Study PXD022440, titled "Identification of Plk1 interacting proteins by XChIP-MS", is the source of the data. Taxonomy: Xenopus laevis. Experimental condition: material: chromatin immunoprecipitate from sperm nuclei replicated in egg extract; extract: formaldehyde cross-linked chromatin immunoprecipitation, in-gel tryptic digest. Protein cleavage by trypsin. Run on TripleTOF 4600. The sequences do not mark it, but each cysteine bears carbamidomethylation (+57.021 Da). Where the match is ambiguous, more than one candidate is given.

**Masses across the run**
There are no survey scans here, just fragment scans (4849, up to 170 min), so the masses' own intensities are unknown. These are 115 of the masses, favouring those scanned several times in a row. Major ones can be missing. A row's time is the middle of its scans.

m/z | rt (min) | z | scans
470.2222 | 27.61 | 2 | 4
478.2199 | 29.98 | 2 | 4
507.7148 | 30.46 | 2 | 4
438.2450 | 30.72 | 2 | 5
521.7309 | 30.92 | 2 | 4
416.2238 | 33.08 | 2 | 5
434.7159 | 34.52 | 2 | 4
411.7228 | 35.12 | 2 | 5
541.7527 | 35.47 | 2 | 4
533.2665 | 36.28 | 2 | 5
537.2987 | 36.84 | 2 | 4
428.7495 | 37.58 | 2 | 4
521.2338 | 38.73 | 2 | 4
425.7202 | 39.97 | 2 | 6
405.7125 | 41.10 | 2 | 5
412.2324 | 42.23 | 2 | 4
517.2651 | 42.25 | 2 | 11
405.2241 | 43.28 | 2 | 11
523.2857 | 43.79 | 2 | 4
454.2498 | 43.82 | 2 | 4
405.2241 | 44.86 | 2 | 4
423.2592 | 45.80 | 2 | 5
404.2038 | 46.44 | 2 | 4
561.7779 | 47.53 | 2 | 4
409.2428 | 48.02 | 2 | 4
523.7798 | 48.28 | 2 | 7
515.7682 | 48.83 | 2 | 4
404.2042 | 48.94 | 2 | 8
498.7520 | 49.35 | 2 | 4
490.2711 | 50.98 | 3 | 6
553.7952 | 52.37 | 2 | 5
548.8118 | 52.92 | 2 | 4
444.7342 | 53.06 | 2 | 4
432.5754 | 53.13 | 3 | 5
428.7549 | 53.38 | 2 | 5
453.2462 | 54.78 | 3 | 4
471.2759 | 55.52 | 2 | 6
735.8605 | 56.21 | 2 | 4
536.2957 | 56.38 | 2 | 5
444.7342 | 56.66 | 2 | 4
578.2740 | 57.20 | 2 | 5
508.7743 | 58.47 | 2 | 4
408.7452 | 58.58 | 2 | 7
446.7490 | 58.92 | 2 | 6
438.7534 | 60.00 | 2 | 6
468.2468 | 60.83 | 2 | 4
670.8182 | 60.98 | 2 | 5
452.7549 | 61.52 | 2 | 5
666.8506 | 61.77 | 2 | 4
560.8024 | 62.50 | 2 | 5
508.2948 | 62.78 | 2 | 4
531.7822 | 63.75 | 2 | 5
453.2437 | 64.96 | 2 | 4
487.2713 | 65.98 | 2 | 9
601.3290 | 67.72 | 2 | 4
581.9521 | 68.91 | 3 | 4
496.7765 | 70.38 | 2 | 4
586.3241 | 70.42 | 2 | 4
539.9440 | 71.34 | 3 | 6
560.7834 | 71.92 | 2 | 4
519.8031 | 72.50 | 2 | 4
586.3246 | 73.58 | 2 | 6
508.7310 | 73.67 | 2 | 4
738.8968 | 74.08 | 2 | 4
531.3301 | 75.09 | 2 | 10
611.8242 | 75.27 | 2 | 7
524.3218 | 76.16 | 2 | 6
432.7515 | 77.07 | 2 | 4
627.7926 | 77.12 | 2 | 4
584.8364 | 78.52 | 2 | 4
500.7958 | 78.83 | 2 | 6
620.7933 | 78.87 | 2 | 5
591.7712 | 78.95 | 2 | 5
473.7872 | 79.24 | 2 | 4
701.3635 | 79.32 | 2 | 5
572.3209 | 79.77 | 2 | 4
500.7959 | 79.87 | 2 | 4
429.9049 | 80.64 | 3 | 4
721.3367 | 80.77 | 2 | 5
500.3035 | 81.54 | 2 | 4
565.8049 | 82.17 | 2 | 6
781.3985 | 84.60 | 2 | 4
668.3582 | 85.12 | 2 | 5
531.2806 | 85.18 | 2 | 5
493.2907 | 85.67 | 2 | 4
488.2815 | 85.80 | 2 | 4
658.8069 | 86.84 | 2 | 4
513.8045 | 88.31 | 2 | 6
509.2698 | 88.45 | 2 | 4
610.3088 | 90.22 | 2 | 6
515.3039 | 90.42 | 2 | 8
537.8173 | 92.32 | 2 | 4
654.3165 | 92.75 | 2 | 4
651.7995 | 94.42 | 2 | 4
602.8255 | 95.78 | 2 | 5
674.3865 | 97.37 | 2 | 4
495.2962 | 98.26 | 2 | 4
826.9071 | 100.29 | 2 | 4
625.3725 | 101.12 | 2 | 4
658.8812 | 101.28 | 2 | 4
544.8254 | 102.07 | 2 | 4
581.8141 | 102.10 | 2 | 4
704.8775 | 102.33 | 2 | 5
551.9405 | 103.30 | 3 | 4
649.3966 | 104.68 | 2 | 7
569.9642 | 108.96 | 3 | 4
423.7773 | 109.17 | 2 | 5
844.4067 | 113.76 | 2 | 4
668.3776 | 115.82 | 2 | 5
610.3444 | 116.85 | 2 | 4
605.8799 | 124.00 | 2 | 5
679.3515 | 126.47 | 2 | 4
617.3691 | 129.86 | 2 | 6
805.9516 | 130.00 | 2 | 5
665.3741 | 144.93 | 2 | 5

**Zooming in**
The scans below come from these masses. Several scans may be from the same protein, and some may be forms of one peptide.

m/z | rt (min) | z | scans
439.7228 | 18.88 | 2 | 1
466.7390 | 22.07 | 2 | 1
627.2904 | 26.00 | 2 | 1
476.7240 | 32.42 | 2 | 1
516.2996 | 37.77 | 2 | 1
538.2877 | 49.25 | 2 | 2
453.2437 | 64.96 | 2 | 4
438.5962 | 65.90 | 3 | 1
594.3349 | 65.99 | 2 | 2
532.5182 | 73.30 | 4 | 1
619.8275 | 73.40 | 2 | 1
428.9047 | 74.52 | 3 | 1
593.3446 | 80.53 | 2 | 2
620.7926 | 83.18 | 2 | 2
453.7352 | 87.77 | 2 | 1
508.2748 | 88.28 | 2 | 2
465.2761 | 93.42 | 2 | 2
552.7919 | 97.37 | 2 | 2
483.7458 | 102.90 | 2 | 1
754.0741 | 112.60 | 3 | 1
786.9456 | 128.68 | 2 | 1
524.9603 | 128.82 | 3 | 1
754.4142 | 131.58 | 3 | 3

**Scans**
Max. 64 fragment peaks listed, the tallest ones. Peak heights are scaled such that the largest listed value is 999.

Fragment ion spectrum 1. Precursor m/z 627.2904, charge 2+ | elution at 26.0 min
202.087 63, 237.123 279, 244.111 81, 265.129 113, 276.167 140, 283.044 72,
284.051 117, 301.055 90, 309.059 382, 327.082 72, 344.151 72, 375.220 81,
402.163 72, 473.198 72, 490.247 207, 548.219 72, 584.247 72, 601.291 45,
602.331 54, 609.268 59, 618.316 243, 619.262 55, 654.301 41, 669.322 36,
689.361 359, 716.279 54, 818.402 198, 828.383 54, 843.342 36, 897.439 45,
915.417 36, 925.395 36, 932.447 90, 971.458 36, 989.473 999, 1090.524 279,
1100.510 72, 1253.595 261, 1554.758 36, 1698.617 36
Identified fragments: [(375.220, "y3 +VEK"), (490.247, "y4 +D"), (618.316, "y5 +Q"), (689.361, "y6 +A"), (818.402, "y7 +E"), (932.447, "y8 +N"), (989.473, "y9 +G"), (1090.524, "y10 +T"), (601.291, "y5-NH3"), (915.417, "y8-NH3"), (971.458, "y9-H2O"), (237.123, "a2"), (344.151, "int. DVE"), (402.163, "int. TGNE")]
Best candidate: YTGNEAQDVEK, 0.99
From: a variant or close relative of NADH dehydrogenase [ubiquinone] 1 alpha subcomplex subunit 10, mitochondrial (ndufa10.S, Q6NTQ9)

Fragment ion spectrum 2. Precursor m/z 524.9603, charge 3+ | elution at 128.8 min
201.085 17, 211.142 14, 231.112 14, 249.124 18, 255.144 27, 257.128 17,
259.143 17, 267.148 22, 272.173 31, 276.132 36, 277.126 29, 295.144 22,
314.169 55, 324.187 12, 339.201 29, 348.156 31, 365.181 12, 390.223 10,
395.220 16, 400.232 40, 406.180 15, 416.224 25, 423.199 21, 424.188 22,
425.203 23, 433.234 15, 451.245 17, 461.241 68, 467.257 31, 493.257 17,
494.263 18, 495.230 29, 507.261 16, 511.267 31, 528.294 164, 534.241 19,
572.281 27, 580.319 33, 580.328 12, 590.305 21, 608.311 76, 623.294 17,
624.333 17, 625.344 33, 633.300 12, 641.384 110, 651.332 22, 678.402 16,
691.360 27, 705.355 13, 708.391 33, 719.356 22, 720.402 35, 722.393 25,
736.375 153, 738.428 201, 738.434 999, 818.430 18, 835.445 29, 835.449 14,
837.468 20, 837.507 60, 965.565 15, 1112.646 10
Identified fragments: [(272.173, "y2 +PR"), (400.232, "y3 +Q"), (528.294, "y4 +Q"), (641.384, "y5 +L"), (738.428, "y6 +P"), (837.507, "y7 +V"), (965.565, "y8 +Q"), (1112.646, "y9 +F"), (314.169, "b3 +LAE"), (461.241, "b4 +F"), (608.311, "b5 +F"), (736.375, "b6 +Q"), (835.445, "b7 +V"), (255.144, "y2-NH3"), (511.267, "y4-NH3"), (590.305, "b5-H2O"), (719.356, "b6-NH3"), (818.430, "b7-NH3"), (580.319, "a5"), (348.156, "int. AEF"), (406.180, "int. EFF-H2O"), (424.188, "int. EFF"), (495.230, "int. AEFF")]
Best candidate: LAEFFQVPLQQPR, 0.99
From: Glutathione S-transferase kappa (gstk1.L, A0A1L8FIX2)

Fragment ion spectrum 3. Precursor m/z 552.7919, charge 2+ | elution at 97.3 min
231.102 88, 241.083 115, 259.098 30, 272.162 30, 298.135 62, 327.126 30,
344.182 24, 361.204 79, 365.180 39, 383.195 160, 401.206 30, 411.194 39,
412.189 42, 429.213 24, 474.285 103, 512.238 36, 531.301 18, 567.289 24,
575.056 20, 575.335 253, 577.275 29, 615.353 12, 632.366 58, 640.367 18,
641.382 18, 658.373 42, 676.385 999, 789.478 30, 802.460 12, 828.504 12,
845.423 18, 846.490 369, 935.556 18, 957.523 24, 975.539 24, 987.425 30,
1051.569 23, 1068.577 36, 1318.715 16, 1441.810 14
Identified fragments: [(361.204, "y2 +WR"), (474.285, "y3 +L"), (575.335, "y4 +T"), (676.385, "y5 +T"), (789.478, "y6 +I"), (846.490, "y7 +G"), (975.539, "y8 +E"), (259.098, "b2 +EE"), (658.373, "y5-H2O"), (957.523, "y8-H2O"), (241.083, "b2-H2O"), (411.194, "b4-H2O"), (512.238, "b5-H2O"), (231.102, "a2"), (272.162, "int. GIT"), (401.206, "int. EGIT")]
Best candidate: EEGITTLWR, 0.99
From: Mitochondrial 2-oxoglutarate/malate carrier protein (slc25a11.S, Q6INH3)

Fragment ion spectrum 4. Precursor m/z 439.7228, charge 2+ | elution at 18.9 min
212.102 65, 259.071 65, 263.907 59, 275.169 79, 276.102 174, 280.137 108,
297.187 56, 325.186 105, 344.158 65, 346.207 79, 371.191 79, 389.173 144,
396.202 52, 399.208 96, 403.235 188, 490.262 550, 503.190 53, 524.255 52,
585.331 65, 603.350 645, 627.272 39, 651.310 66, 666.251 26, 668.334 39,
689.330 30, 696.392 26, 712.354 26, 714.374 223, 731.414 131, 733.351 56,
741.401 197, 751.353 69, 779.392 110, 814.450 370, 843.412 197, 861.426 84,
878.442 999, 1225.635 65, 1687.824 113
Identified fragments: [(275.169, "y3 +GAK"), (346.207, "y4 +A"), (403.235, "y5 +G"), (490.262, "y6 +S"), (603.350, "y7 +L"), (731.414, "y8 +Q"), (276.102, "b2 +M[Oxidation]Q"), (585.331, "y7-H2O"), (714.374, "y8-NH3"), (212.102, "b2-CH4SO"), (259.071, "b2-NH3"), (325.186, "b3-CH4SO"), (668.334, "b8-CH4SO"), (878.442, "parent")]
Best candidate: M[Oxidation]QLSGAGAK, 0.99
From: Mitochondrial 2-oxoglutarate/malate carrier protein (slc25a11.S, Q6INH3)

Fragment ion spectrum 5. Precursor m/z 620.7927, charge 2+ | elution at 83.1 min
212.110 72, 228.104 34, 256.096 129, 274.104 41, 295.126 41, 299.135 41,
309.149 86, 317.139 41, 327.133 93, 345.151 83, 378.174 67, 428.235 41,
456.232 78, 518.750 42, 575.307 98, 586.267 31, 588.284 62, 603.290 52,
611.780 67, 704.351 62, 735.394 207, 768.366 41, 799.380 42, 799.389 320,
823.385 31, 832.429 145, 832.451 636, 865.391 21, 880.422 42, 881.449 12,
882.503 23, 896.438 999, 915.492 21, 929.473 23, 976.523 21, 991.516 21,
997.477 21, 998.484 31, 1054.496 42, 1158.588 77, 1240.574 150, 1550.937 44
Identified fragments: [(588.284, "y4"), (799.380, "y6 +PN"), (896.438, "y7 +P"), (997.477, "y8 +T"), (1054.496, "y9 +G"), (832.429, "y7-CH4SO"), (518.750, "y9-H2O^2"), (327.133, "b4-H2O"), (611.780, "parent-H2O^2"), (274.104, "int. DGT"), (603.290, "int. PPNFF")]
Best candidate: ADGTPPNFFM[Oxidation]K, 0.99
From: Mitochondrial 2-oxoglutarate/malate carrier protein (slc25a11.S, Q6INH3)

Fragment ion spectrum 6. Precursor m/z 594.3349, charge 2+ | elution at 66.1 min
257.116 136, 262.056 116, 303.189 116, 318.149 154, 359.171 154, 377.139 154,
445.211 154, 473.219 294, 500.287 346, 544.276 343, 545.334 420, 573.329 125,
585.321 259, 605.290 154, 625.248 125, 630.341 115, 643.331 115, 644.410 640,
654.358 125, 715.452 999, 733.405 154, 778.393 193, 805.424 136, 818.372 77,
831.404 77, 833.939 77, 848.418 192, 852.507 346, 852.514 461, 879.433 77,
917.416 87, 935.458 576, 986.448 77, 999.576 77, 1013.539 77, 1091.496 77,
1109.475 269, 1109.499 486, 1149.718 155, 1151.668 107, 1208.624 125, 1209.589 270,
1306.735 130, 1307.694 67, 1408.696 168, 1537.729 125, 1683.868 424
Identified fragments: [(545.334, "y5"), (644.410, "y6 +V"), (715.452, "y7 +A"), (852.507, "y8 +H"), (999.576, "y9 +F"), (500.287, "y9^2"), (473.219, "b4"), (643.331, "b6 +AV"), (1013.539, "b10"), (318.149, "b3-H2O"), (585.321, "parent-H2O^2")]
Best candidate: TSFHAVGSILR, 0.99
From: Mitochondrial 2-oxoglutarate/malate carrier protein (slc25a11.S, Q6INH3)

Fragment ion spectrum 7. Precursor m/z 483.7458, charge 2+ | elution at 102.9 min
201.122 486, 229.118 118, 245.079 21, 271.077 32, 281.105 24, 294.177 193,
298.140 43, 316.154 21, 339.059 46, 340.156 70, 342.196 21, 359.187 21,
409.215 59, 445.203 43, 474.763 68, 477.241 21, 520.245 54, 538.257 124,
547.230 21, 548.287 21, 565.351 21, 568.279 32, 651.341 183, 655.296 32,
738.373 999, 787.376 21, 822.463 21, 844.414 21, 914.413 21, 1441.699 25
Identified fragments: [(409.215, "y3 +DFK"), (538.257, "y4 +E"), (651.341, "y5 +L"), (738.373, "y6 +S"), (229.118, "b2 +DL"), (316.154, "b3 +S"), (520.245, "y4-H2O"), (298.140, "b3-H2O"), (655.296, "b6-H2O"), (201.122, "a2"), (245.079, "int. ED")]
Best candidate: DLSLEDFK, 0.99
From: Thioredoxin-dependent peroxide reductase, mitochondrial (prdx3.L, Q4FZP9)

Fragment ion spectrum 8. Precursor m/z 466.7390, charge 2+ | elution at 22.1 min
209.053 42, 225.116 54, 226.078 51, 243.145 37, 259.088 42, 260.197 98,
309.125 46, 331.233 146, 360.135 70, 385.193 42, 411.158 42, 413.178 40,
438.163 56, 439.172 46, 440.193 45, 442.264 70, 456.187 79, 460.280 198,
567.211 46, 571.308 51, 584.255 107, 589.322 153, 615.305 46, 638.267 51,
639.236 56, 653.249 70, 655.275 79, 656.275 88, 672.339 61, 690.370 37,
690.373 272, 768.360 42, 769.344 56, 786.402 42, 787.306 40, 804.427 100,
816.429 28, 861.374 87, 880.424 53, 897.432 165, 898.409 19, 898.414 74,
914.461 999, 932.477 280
Identified fragments: [(260.197, "y2 +LK"), (331.233, "y3 +A"), (460.280, "y4 +E"), (589.322, "y5 +E"), (690.370, "y6 +T"), (442.264, "y4-H2O"), (571.308, "y5-H2O"), (786.402, "y7-H2O"), (226.078, "b2-NH3"), (655.275, "b6-H2O"), (768.360, "b7-H2O"), (769.344, "b7-NH3"), (932.477, "parent")]
Best candidate: QNTEEALK, 0.99
From: Glutathione S-transferase kappa (gstk1.L, A0A1L8FIX2)

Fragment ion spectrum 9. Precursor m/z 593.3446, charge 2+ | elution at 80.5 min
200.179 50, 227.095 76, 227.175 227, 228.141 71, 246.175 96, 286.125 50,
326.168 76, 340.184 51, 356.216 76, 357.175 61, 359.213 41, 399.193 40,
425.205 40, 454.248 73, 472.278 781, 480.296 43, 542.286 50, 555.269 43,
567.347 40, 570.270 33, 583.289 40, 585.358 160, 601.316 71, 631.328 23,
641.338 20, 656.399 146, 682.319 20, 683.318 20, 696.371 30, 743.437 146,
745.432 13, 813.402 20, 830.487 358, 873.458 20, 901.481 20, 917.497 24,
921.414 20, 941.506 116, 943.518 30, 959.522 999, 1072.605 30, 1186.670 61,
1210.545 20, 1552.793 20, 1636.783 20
Identified fragments: [(472.278, "y4"), (585.358, "y5 +L"), (656.399, "y6 +A"), (743.437, "y7 +S"), (959.522, "y9 +ES"), (1072.605, "y10 +I"), (227.175, "b2 +LI"), (356.216, "b3 +E"), (601.316, "b6 +SSA"), (567.347, "y5-H2O"), (941.506, "y9-H2O")]
Best candidate: LIESSALPEVK, 0.99
From: Glutathione S-transferase kappa (gstk1.L, A0A1L8FIX2)

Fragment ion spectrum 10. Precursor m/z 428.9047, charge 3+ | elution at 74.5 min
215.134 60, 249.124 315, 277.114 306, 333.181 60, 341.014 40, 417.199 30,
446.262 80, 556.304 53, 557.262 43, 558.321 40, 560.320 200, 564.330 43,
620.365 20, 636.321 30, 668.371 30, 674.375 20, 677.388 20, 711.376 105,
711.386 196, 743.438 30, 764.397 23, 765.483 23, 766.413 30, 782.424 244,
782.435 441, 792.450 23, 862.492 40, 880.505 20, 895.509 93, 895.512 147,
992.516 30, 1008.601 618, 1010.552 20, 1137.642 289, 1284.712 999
Identified fragments: [(333.181, "y3 +GEK"), (446.262, "y4 +L"), (711.376, "y6 +HQ"), (782.424, "y7 +A"), (895.509, "y8 +I"), (1008.601, "y9 +L"), (1137.642, "y10 +E"), (277.114, "b2 +FE"), (711.386, "b6"), (764.397, "y7-H2O"), (560.320, "y10-H2O^2"), (556.304, "b5-H2O"), (992.516, "b9-NH3"), (249.124, "a2"), (1284.712, "parent")]
Best candidate: FELIAHQLGEK, 0.99
From: Glutathione S-transferase kappa (gstk1.L, A0A1L8FIX2)

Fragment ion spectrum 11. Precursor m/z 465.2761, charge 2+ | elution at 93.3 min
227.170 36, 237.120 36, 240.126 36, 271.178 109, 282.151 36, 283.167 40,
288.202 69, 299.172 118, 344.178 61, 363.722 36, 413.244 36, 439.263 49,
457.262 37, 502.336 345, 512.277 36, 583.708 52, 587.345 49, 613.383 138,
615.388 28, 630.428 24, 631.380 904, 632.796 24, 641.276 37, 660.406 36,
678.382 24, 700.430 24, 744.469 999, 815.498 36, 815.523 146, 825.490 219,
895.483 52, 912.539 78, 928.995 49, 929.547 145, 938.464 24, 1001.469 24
Identified fragments: [(288.202, "y2 +LR"), (502.336, "y4 +TL"), (631.380, "y5 +E"), (744.469, "y6 +L"), (815.498, "y7 +A"), (299.172, "b3 +NAL"), (271.178, "a3"), (929.547, "parent")]
Best candidate: NALETLLR, 0.99
From: LOC100127340 protein (mrps35.L, A9JS90)

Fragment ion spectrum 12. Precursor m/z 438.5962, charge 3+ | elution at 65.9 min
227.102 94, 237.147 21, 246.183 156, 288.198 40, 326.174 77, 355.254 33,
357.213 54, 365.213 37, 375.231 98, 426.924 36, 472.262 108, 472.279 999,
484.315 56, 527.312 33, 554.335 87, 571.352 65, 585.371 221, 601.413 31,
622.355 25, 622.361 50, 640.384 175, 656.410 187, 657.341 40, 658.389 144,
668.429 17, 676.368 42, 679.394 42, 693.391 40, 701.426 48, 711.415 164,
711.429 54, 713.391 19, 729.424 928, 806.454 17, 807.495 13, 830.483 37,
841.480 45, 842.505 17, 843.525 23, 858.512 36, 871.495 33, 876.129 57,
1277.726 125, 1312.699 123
Against scan 9, this peptide measures about 128.09 Da heavier. The peaks in common include that scan's y4, y5 and y6. Shifted by that mass: that scan's b3 to 484.315 (b4 here), b6 to 729.424 (b7 here).
Identified fragments: [(246.183, "y2 +VK"), (375.231, "y3 +E"), (472.279, "y4 +P"), (585.371, "y5 +L"), (656.410, "y6 +A"), (830.483, "y8 +SS"), (484.315, "b4"), (571.352, "b5 +S"), (658.389, "b6 +S"), (729.424, "b7 +A"), (365.213, "b7^2"), (842.505, "b8 +L"), (357.213, "y3-H2O"), (554.335, "b5-NH3"), (640.384, "b6-H2O"), (711.415, "b7-H2O"), (701.426, "a7"), (326.174, "int. PEV")]
Best candidate: KLIESSALPEVK, 0.99
From: Glutathione S-transferase kappa (gstk1.L, A0A1L8FIX2)

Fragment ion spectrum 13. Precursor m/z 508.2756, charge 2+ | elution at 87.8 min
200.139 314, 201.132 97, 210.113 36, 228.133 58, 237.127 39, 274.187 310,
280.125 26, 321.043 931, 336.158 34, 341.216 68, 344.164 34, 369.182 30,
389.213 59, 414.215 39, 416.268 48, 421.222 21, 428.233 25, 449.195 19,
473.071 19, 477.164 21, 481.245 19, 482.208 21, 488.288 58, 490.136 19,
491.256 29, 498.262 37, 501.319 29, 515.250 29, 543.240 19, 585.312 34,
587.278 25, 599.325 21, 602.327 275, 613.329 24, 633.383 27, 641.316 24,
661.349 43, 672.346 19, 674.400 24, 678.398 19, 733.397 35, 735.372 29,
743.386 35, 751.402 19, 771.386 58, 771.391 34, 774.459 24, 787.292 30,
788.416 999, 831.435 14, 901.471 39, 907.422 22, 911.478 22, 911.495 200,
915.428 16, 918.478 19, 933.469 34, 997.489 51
Identified fragments: [(274.187, "y2 +VR"), (389.213, "y3 +D"), (488.288, "y4 +V"), (602.327, "y5 +N"), (788.416, "y6 +W"), (228.133, "b2 +NI"), (414.215, "b3 +W"), (771.386, "y6-NH3"), (200.139, "a2")]
Best candidate: NIWNVDVR, 0.99
From: Glutathione S-transferase kappa (gstk1.L, A0A1L8FIX2)

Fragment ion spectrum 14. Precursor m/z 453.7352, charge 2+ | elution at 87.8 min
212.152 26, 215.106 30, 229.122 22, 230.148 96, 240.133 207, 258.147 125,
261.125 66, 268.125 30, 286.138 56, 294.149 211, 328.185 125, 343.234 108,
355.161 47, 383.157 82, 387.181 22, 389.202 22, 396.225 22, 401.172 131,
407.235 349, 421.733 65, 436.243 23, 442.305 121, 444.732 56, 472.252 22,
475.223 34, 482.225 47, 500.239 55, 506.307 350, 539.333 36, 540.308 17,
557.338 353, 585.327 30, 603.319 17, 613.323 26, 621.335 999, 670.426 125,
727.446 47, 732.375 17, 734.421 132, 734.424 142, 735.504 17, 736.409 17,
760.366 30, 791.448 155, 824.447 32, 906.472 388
Identified fragments: [(294.149, "y2 +M[Oxidation]K"), (407.235, "y3 +L"), (506.307, "y4 +V"), (621.335, "y5 +D"), (734.421, "y6 +L"), (791.448, "y7 +G"), (396.225, "y7^2"), (286.138, "b3 +N[Deamidated]GL"), (401.172, "b4 +D"), (500.239, "b5 +V"), (613.323, "b6 +L"), (760.366, "b7 +M[Oxidation]"), (442.305, "y4-CH4SO"), (557.338, "y5-CH4SO"), (603.319, "y5-H2O"), (727.446, "y7-CH4SO"), (268.125, "b3-H2O"), (383.157, "b4-H2O"), (482.225, "b5-H2O"), (258.147, "a3"), (585.327, "a6"), (444.732, "parent-H2O^2"), (906.472, "parent"), (215.106, "int. DV"), (229.122, "int. LD")]
Best candidate: N[Deamidated]GLDVLM[Oxidation]K, 0.99
From: a variant or close relative of Mitochondrial 2-oxoglutarate/malate carrier protein (slc25a11.S, Q6INH3)

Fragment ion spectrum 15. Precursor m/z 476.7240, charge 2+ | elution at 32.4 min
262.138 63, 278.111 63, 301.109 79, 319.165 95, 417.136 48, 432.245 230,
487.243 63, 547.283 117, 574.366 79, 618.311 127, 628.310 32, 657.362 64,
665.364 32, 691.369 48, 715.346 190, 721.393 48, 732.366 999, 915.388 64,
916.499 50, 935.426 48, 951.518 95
Identified fragments: [(262.138, "y2 +DK"), (319.165, "y3 +G"), (432.245, "y4 +I"), (618.311, "y6 +AD"), (732.366, "y7 +N")]
Best candidate: GYNADIGDK, 0.99
From: NADH dehydrogenase [ubiquinone] 1 alpha subcomplex subunit 10, mitochondrial (ndufa10.S, Q6NTQ9)

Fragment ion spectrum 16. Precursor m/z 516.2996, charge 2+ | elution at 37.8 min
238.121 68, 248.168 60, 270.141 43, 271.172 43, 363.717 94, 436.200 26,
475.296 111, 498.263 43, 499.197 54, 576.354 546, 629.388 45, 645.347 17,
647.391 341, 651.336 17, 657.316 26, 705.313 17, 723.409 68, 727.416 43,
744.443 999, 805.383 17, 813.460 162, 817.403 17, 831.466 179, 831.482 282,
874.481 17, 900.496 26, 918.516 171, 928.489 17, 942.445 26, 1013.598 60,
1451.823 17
Identified fragments: [(647.391, "y5"), (744.443, "y6 +P"), (831.466, "y7 +S"), (918.516, "y8 +S"), (727.416, "y6-NH3"), (363.717, "y6-H2O^2"), (813.460, "y7-H2O"), (900.496, "y8-H2O"), (270.141, "b3-H2O")]
Best candidate: LSSPKERSK, 0.99
From: Endonuclease III-like protein 1 (nthl1.L, A0A1L8EYF3)

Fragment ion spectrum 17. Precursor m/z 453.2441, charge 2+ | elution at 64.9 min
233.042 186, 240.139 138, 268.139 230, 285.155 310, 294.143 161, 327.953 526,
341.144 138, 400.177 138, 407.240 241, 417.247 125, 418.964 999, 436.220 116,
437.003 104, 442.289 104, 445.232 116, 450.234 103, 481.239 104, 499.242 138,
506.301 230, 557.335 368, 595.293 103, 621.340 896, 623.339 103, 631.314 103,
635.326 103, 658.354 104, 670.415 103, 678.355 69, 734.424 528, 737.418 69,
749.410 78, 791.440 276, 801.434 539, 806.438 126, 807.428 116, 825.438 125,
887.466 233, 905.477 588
Against scan 14, this peptide measures about 0.98 Da lighter. Shared peaks include that scan's y2, y3, y4, y5, y6 and y7. Shifted by that mass: scan 14's b3 to 285.155.
Identified fragments: [(294.143, "y2 +M[Oxidation]K"), (407.240, "y3 +L"), (506.301, "y4 +V"), (621.340, "y5 +D"), (734.424, "y6 +L"), (791.440, "y7 +G"), (285.155, "b3 +NGL"), (400.177, "b4 +D"), (499.242, "b5 +V"), (670.415, "y6-CH4SO"), (481.239, "b5-H2O"), (905.477, "parent")]
Best candidate: NGLDVLM[Oxidation]K, 0.99
From: a variant or close relative of Mitochondrial 2-oxoglutarate/malate carrier protein (slc25a11.S, Q6INH3)

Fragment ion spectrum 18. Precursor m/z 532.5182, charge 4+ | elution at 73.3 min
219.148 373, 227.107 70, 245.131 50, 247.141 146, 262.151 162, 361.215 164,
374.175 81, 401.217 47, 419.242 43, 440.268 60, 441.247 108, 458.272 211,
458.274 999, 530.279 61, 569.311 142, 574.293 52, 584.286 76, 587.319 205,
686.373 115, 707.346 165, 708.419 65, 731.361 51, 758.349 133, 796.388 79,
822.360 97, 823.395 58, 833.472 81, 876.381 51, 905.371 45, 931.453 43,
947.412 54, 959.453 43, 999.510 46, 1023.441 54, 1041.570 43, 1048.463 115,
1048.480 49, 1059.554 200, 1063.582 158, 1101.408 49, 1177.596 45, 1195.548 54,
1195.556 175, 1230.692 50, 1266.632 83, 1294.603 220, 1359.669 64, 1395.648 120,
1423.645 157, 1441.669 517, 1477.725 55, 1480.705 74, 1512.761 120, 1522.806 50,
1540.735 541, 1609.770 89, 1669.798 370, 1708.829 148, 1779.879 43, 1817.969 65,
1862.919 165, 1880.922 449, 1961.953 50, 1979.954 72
Identified fragments: [(262.151, "y2 +SR"), (361.215, "y3 +V"), (458.272, "y4 +P"), (587.319, "y5 +E"), (686.373, "y6 +V"), (833.472, "y7 +F"), (1059.554, "y9 +PE"), (530.279, "y9^2"), (1480.705, "y12 +M[Oxidation]HH"), (1609.770, "y13 +E"), (1708.829, "y14 +V"), (1779.879, "y15 +A"), (1880.922, "y16 +T"), (1979.954, "y17 +V"), (247.141, "b2 +FV"), (931.453, "b8"), (1294.603, "b11 +HPE"), (1441.669, "b12 +F"), (1540.735, "b13 +V"), (1669.798, "b14 +E"), (245.131, "y2-NH3"), (440.268, "y4-H2O"), (441.247, "y4-NH3"), (569.311, "y5-H2O"), (796.388, "y13-H2O^2"), (1862.919, "y16-H2O"), (1961.953, "y17-H2O"), (401.217, "b4-H2O"), (1423.645, "b12-H2O"), (219.148, "a2"), (374.175, "int. PEF")]
Best candidate: FVTAVEM[Oxidation]HHPEFVEPVSR, 0.99
From: Glutathione S-transferase kappa (gstk1.L, A0A1L8FIX2)

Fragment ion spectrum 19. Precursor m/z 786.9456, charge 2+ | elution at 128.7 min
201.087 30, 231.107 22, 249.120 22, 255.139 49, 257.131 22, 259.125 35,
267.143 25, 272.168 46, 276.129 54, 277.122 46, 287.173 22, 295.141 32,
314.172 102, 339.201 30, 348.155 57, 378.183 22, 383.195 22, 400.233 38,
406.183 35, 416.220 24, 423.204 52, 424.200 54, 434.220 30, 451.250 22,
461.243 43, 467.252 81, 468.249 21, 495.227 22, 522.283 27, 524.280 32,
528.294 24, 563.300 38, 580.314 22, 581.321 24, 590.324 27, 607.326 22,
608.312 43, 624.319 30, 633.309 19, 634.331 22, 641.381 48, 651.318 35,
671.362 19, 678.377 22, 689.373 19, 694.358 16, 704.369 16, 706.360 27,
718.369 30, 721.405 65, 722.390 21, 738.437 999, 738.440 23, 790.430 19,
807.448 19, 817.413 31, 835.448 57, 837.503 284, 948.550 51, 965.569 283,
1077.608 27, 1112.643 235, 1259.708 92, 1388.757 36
Same neutral mass as scan 2, at another charge and at about the same time. Shared peaks include that scan's y2, y3, y4, y5, y6, y7, y8 and y9.
Identified fragments: [(272.168, "y2 +PR"), (400.233, "y3 +Q"), (528.294, "y4 +Q"), (641.381, "y5 +L"), (738.437, "y6 +P"), (837.503, "y7 +V"), (965.569, "y8 +Q"), (1112.643, "y9 +F"), (1259.708, "y10 +F"), (1388.757, "y11 +E"), (314.172, "b3 +LAE"), (461.243, "b4 +F"), (608.312, "b5 +F"), (835.448, "b7 +QV"), (721.405, "y6-NH3"), (948.550, "y8-NH3"), (718.369, "b6-H2O"), (817.413, "b7-H2O"), (807.448, "a7"), (277.122, "int. EF"), (495.227, "int. AEFF")]
Best candidate: LAEFFQVPLQQPR, 0.90
From: Glutathione S-transferase kappa (gstk1.L, A0A1L8FIX2)

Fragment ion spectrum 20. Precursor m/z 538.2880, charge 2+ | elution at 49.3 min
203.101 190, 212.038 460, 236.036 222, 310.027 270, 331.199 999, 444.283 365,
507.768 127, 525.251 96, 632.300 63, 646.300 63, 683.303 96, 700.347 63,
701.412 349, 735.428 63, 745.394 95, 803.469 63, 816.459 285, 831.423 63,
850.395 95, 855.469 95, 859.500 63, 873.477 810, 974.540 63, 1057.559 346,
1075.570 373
Identified fragments: [(331.199, "y3 +PSK"), (444.283, "y4 +L"), (701.412, "y7 +GSI"), (816.459, "y8 +D"), (873.477, "y9 +G"), (974.540, "y10 +T"), (203.101, "b2 +TT"), (632.300, "b7"), (855.469, "y9-H2O"), (1075.570, "parent")]
Best candidate: TTGDGSILPSK, 0.99
From: NADH dehydrogenase [ubiquinone] 1 alpha subcomplex subunit 10, mitochondrial (ndufa10.S, Q6NTQ9)

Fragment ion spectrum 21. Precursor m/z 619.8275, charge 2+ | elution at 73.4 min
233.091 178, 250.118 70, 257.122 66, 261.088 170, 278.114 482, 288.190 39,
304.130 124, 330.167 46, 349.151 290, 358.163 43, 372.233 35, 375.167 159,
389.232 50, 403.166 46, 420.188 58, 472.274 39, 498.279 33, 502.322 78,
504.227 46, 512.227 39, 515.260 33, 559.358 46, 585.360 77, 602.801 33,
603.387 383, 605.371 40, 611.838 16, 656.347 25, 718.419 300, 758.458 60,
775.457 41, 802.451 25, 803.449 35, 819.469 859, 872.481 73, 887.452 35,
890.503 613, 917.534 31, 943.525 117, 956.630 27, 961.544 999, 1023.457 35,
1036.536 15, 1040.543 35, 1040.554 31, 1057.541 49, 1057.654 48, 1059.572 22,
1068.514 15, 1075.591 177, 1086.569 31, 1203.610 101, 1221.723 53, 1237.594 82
Identified fragments: [(603.387, "y5"), (718.419, "y6 +D"), (819.469, "y7 +T"), (890.503, "y8 +A"), (961.544, "y9 +A"), (1075.591, "y10 +N"), (278.114, "b2 +YN"), (349.151, "b3 +A"), (420.188, "b4 +A"), (372.233, "y3-NH3"), (802.451, "y7-NH3"), (872.481, "y8-H2O"), (943.525, "y9-H2O"), (472.274, "y9-H2O^2"), (261.088, "b2-NH3"), (403.166, "b4-NH3"), (250.118, "a2"), (330.167, "int. DTL")]
Best candidate: YNAATDTLTLR, 0.99
From: LOC100127340 protein (mrps35.L, A9JS90)

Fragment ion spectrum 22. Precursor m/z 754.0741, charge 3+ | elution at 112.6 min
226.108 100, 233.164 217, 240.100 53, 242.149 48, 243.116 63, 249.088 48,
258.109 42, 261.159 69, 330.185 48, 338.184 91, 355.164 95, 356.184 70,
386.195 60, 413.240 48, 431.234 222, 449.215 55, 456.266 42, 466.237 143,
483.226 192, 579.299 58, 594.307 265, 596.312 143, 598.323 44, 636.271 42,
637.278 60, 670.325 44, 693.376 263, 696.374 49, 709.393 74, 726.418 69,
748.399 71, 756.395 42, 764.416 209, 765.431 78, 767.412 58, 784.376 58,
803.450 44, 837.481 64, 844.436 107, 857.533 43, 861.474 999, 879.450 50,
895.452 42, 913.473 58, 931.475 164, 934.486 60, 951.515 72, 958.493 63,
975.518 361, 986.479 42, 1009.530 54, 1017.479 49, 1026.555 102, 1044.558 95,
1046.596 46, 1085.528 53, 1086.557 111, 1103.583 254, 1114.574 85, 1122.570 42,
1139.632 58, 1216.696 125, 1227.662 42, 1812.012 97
Identified fragments: [(338.184, "y2 +YR"), (466.237, "y3 +Q"), (594.307, "y4 +Q"), (693.376, "y5 +V"), (764.416, "y6 +A"), (861.474, "y7 +P"), (431.234, "y7^2"), (975.518, "y8 +N"), (1103.583, "y9 +Q"), (261.159, "b2 +FI"), (931.475, "b8"), (1044.558, "b9 +I"), (449.215, "y3-NH3"), (844.436, "y7-NH3"), (958.493, "y8-NH3"), (1086.557, "y9-NH3"), (330.185, "b3-H2O"), (1026.555, "b9-H2O"), (1139.632, "b10-H2O"), (233.164, "a2"), (748.399, "parent-NH3^3"), (355.164, "int. PQE"), (483.226, "int. PQEQ"), (596.312, "int. PQEQI"), (709.393, "int. PQEQIL")]
Best candidate: FISTPQEQILQNPAVQQYR, 0.90
From: LOC100127340 protein (mrps35.L, A9JS90)

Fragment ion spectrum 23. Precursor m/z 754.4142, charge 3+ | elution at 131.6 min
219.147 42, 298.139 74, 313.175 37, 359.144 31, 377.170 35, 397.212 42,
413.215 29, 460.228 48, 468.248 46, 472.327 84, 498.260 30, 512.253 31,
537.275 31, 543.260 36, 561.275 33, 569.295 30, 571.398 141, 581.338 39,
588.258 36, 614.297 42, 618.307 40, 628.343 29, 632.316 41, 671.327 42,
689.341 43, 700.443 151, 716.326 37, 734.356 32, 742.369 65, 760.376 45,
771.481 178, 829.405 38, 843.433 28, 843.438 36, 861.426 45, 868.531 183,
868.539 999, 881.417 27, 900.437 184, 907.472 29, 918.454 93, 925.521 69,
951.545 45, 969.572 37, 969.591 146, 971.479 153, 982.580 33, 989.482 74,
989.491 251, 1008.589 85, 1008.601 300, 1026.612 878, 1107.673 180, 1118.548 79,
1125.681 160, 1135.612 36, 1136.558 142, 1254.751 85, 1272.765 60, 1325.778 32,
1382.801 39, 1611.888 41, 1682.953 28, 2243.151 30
Identified fragments: [(472.327, "y4"), (571.398, "y5 +V"), (700.443, "y6 +E"), (771.481, "y7 +A"), (868.531, "y8 +P"), (969.572, "y9 +T"), (1026.612, "y10 +G"), (1125.681, "y11 +V"), (1272.765, "y12 +F"), (460.228, "b5"), (561.275, "b6 +T"), (632.316, "b7 +A"), (689.341, "b8 +G"), (760.376, "b9 +A"), (861.426, "b10 +T"), (918.454, "b11 +G"), (989.482, "b12 +A"), (1136.558, "b13 +F"), (1008.589, "y10-H2O"), (1107.673, "y11-H2O"), (1254.751, "y12-H2O"), (1325.778, "y13-H2O"), (1382.801, "y14-H2O"), (1611.888, "y17-H2O"), (1682.953, "y18-H2O"), (543.260, "b6-H2O"), (614.297, "b7-H2O"), (671.327, "b8-H2O"), (742.369, "b9-H2O"), (900.437, "b11-H2O"), (971.479, "b12-H2O"), (1118.548, "b13-H2O"), (397.212, "int. PAEV"), (468.248, "int. PAEVA"), (581.338, "int. PAEVAL")]
Best candidate: AAIGM[Oxidation]TAGATGAFVGTPAEVALIR, 0.99
From: Mitochondrial 2-oxoglutarate/malate carrier protein (slc25a11.S, Q6INH3)

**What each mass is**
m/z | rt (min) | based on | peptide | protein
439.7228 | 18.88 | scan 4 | M[Oxidation]QLSGAGAK | slc25a11.S
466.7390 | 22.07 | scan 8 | QNTEEALK | gstk1.L
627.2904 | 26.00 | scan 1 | YTGNEAQDVEK | a variant or close relative of ndufa10.S
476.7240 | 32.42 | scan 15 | GYNADIGDK | ndufa10.S
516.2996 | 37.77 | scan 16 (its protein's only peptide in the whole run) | LSSPKERSK | nthl1.L (rests on one peptide)
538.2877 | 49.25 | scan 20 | TTGDGSILPSK | ndufa10.S
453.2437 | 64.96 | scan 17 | NGLDVLM[Oxidation]K | a variant or close relative of slc25a11.S
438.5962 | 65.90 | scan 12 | KLIESSALPEVK | gstk1.L
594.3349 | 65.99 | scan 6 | TSFHAVGSILR | slc25a11.S
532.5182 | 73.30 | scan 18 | FVTAVEM[Oxidation]HHPEFVEPVSR | gstk1.L
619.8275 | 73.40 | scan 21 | YNAATDTLTLR | mrps35.L
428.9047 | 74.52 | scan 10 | FELIAHQLGEK | gstk1.L
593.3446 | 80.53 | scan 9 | LIESSALPEVK | gstk1.L
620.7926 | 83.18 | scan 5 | ADGTPPNFFM[Oxidation]K | slc25a11.S
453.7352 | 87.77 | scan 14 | N[Deamidated]GLDVLM[Oxidation]K | a variant or close relative of slc25a11.S
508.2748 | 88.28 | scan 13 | NIWNVDVR | gstk1.L
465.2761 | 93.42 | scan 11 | NALETLLR | mrps35.L
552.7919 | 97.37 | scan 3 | EEGITTLWR | slc25a11.S
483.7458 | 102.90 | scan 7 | DLSLEDFK | prdx3.L
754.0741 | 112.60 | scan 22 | FISTPQEQILQNPAVQQYR | mrps35.L
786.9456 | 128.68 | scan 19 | LAEFFQVPLQQPR | gstk1.L
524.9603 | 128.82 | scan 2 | LAEFFQVPLQQPR | gstk1.L
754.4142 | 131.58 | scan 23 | AAIGM[Oxidation]TAGATGAFVGTPAEVALIR | slc25a11.S

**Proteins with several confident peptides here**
- Scans 1, 15 and 20: 3 peptides of NADH dehydrogenase [ubiquinone] 1 alpha subcomplex subunit 10, mitochondrial (ndufa10.S, Q6NTQ9) or of its close relatives.
- Scans 2, 8, 9, 10, 12, 13, 18 and 19: 7 peptides of Glutathione S-transferase kappa (gstk1.L, A0A1L8FIX2). These scans cover residues 30-37, 72-84, 101-118, 153-164, 169-176 and 202-212 of its 223 residues.
- Scans 3, 4, 5, 6, 14, 17 and 23: 6 peptides of Mitochondrial 2-oxoglutarate/malate carrier protein (slc25a11.S, Q6INH3) or of its close relatives.
- Scans 11, 21 and 22: 3 peptides of LOC100127340 protein (mrps35.L, A9JS90). These scans cover residues 203-213, 266-273 and 276-294 of its 324 residues.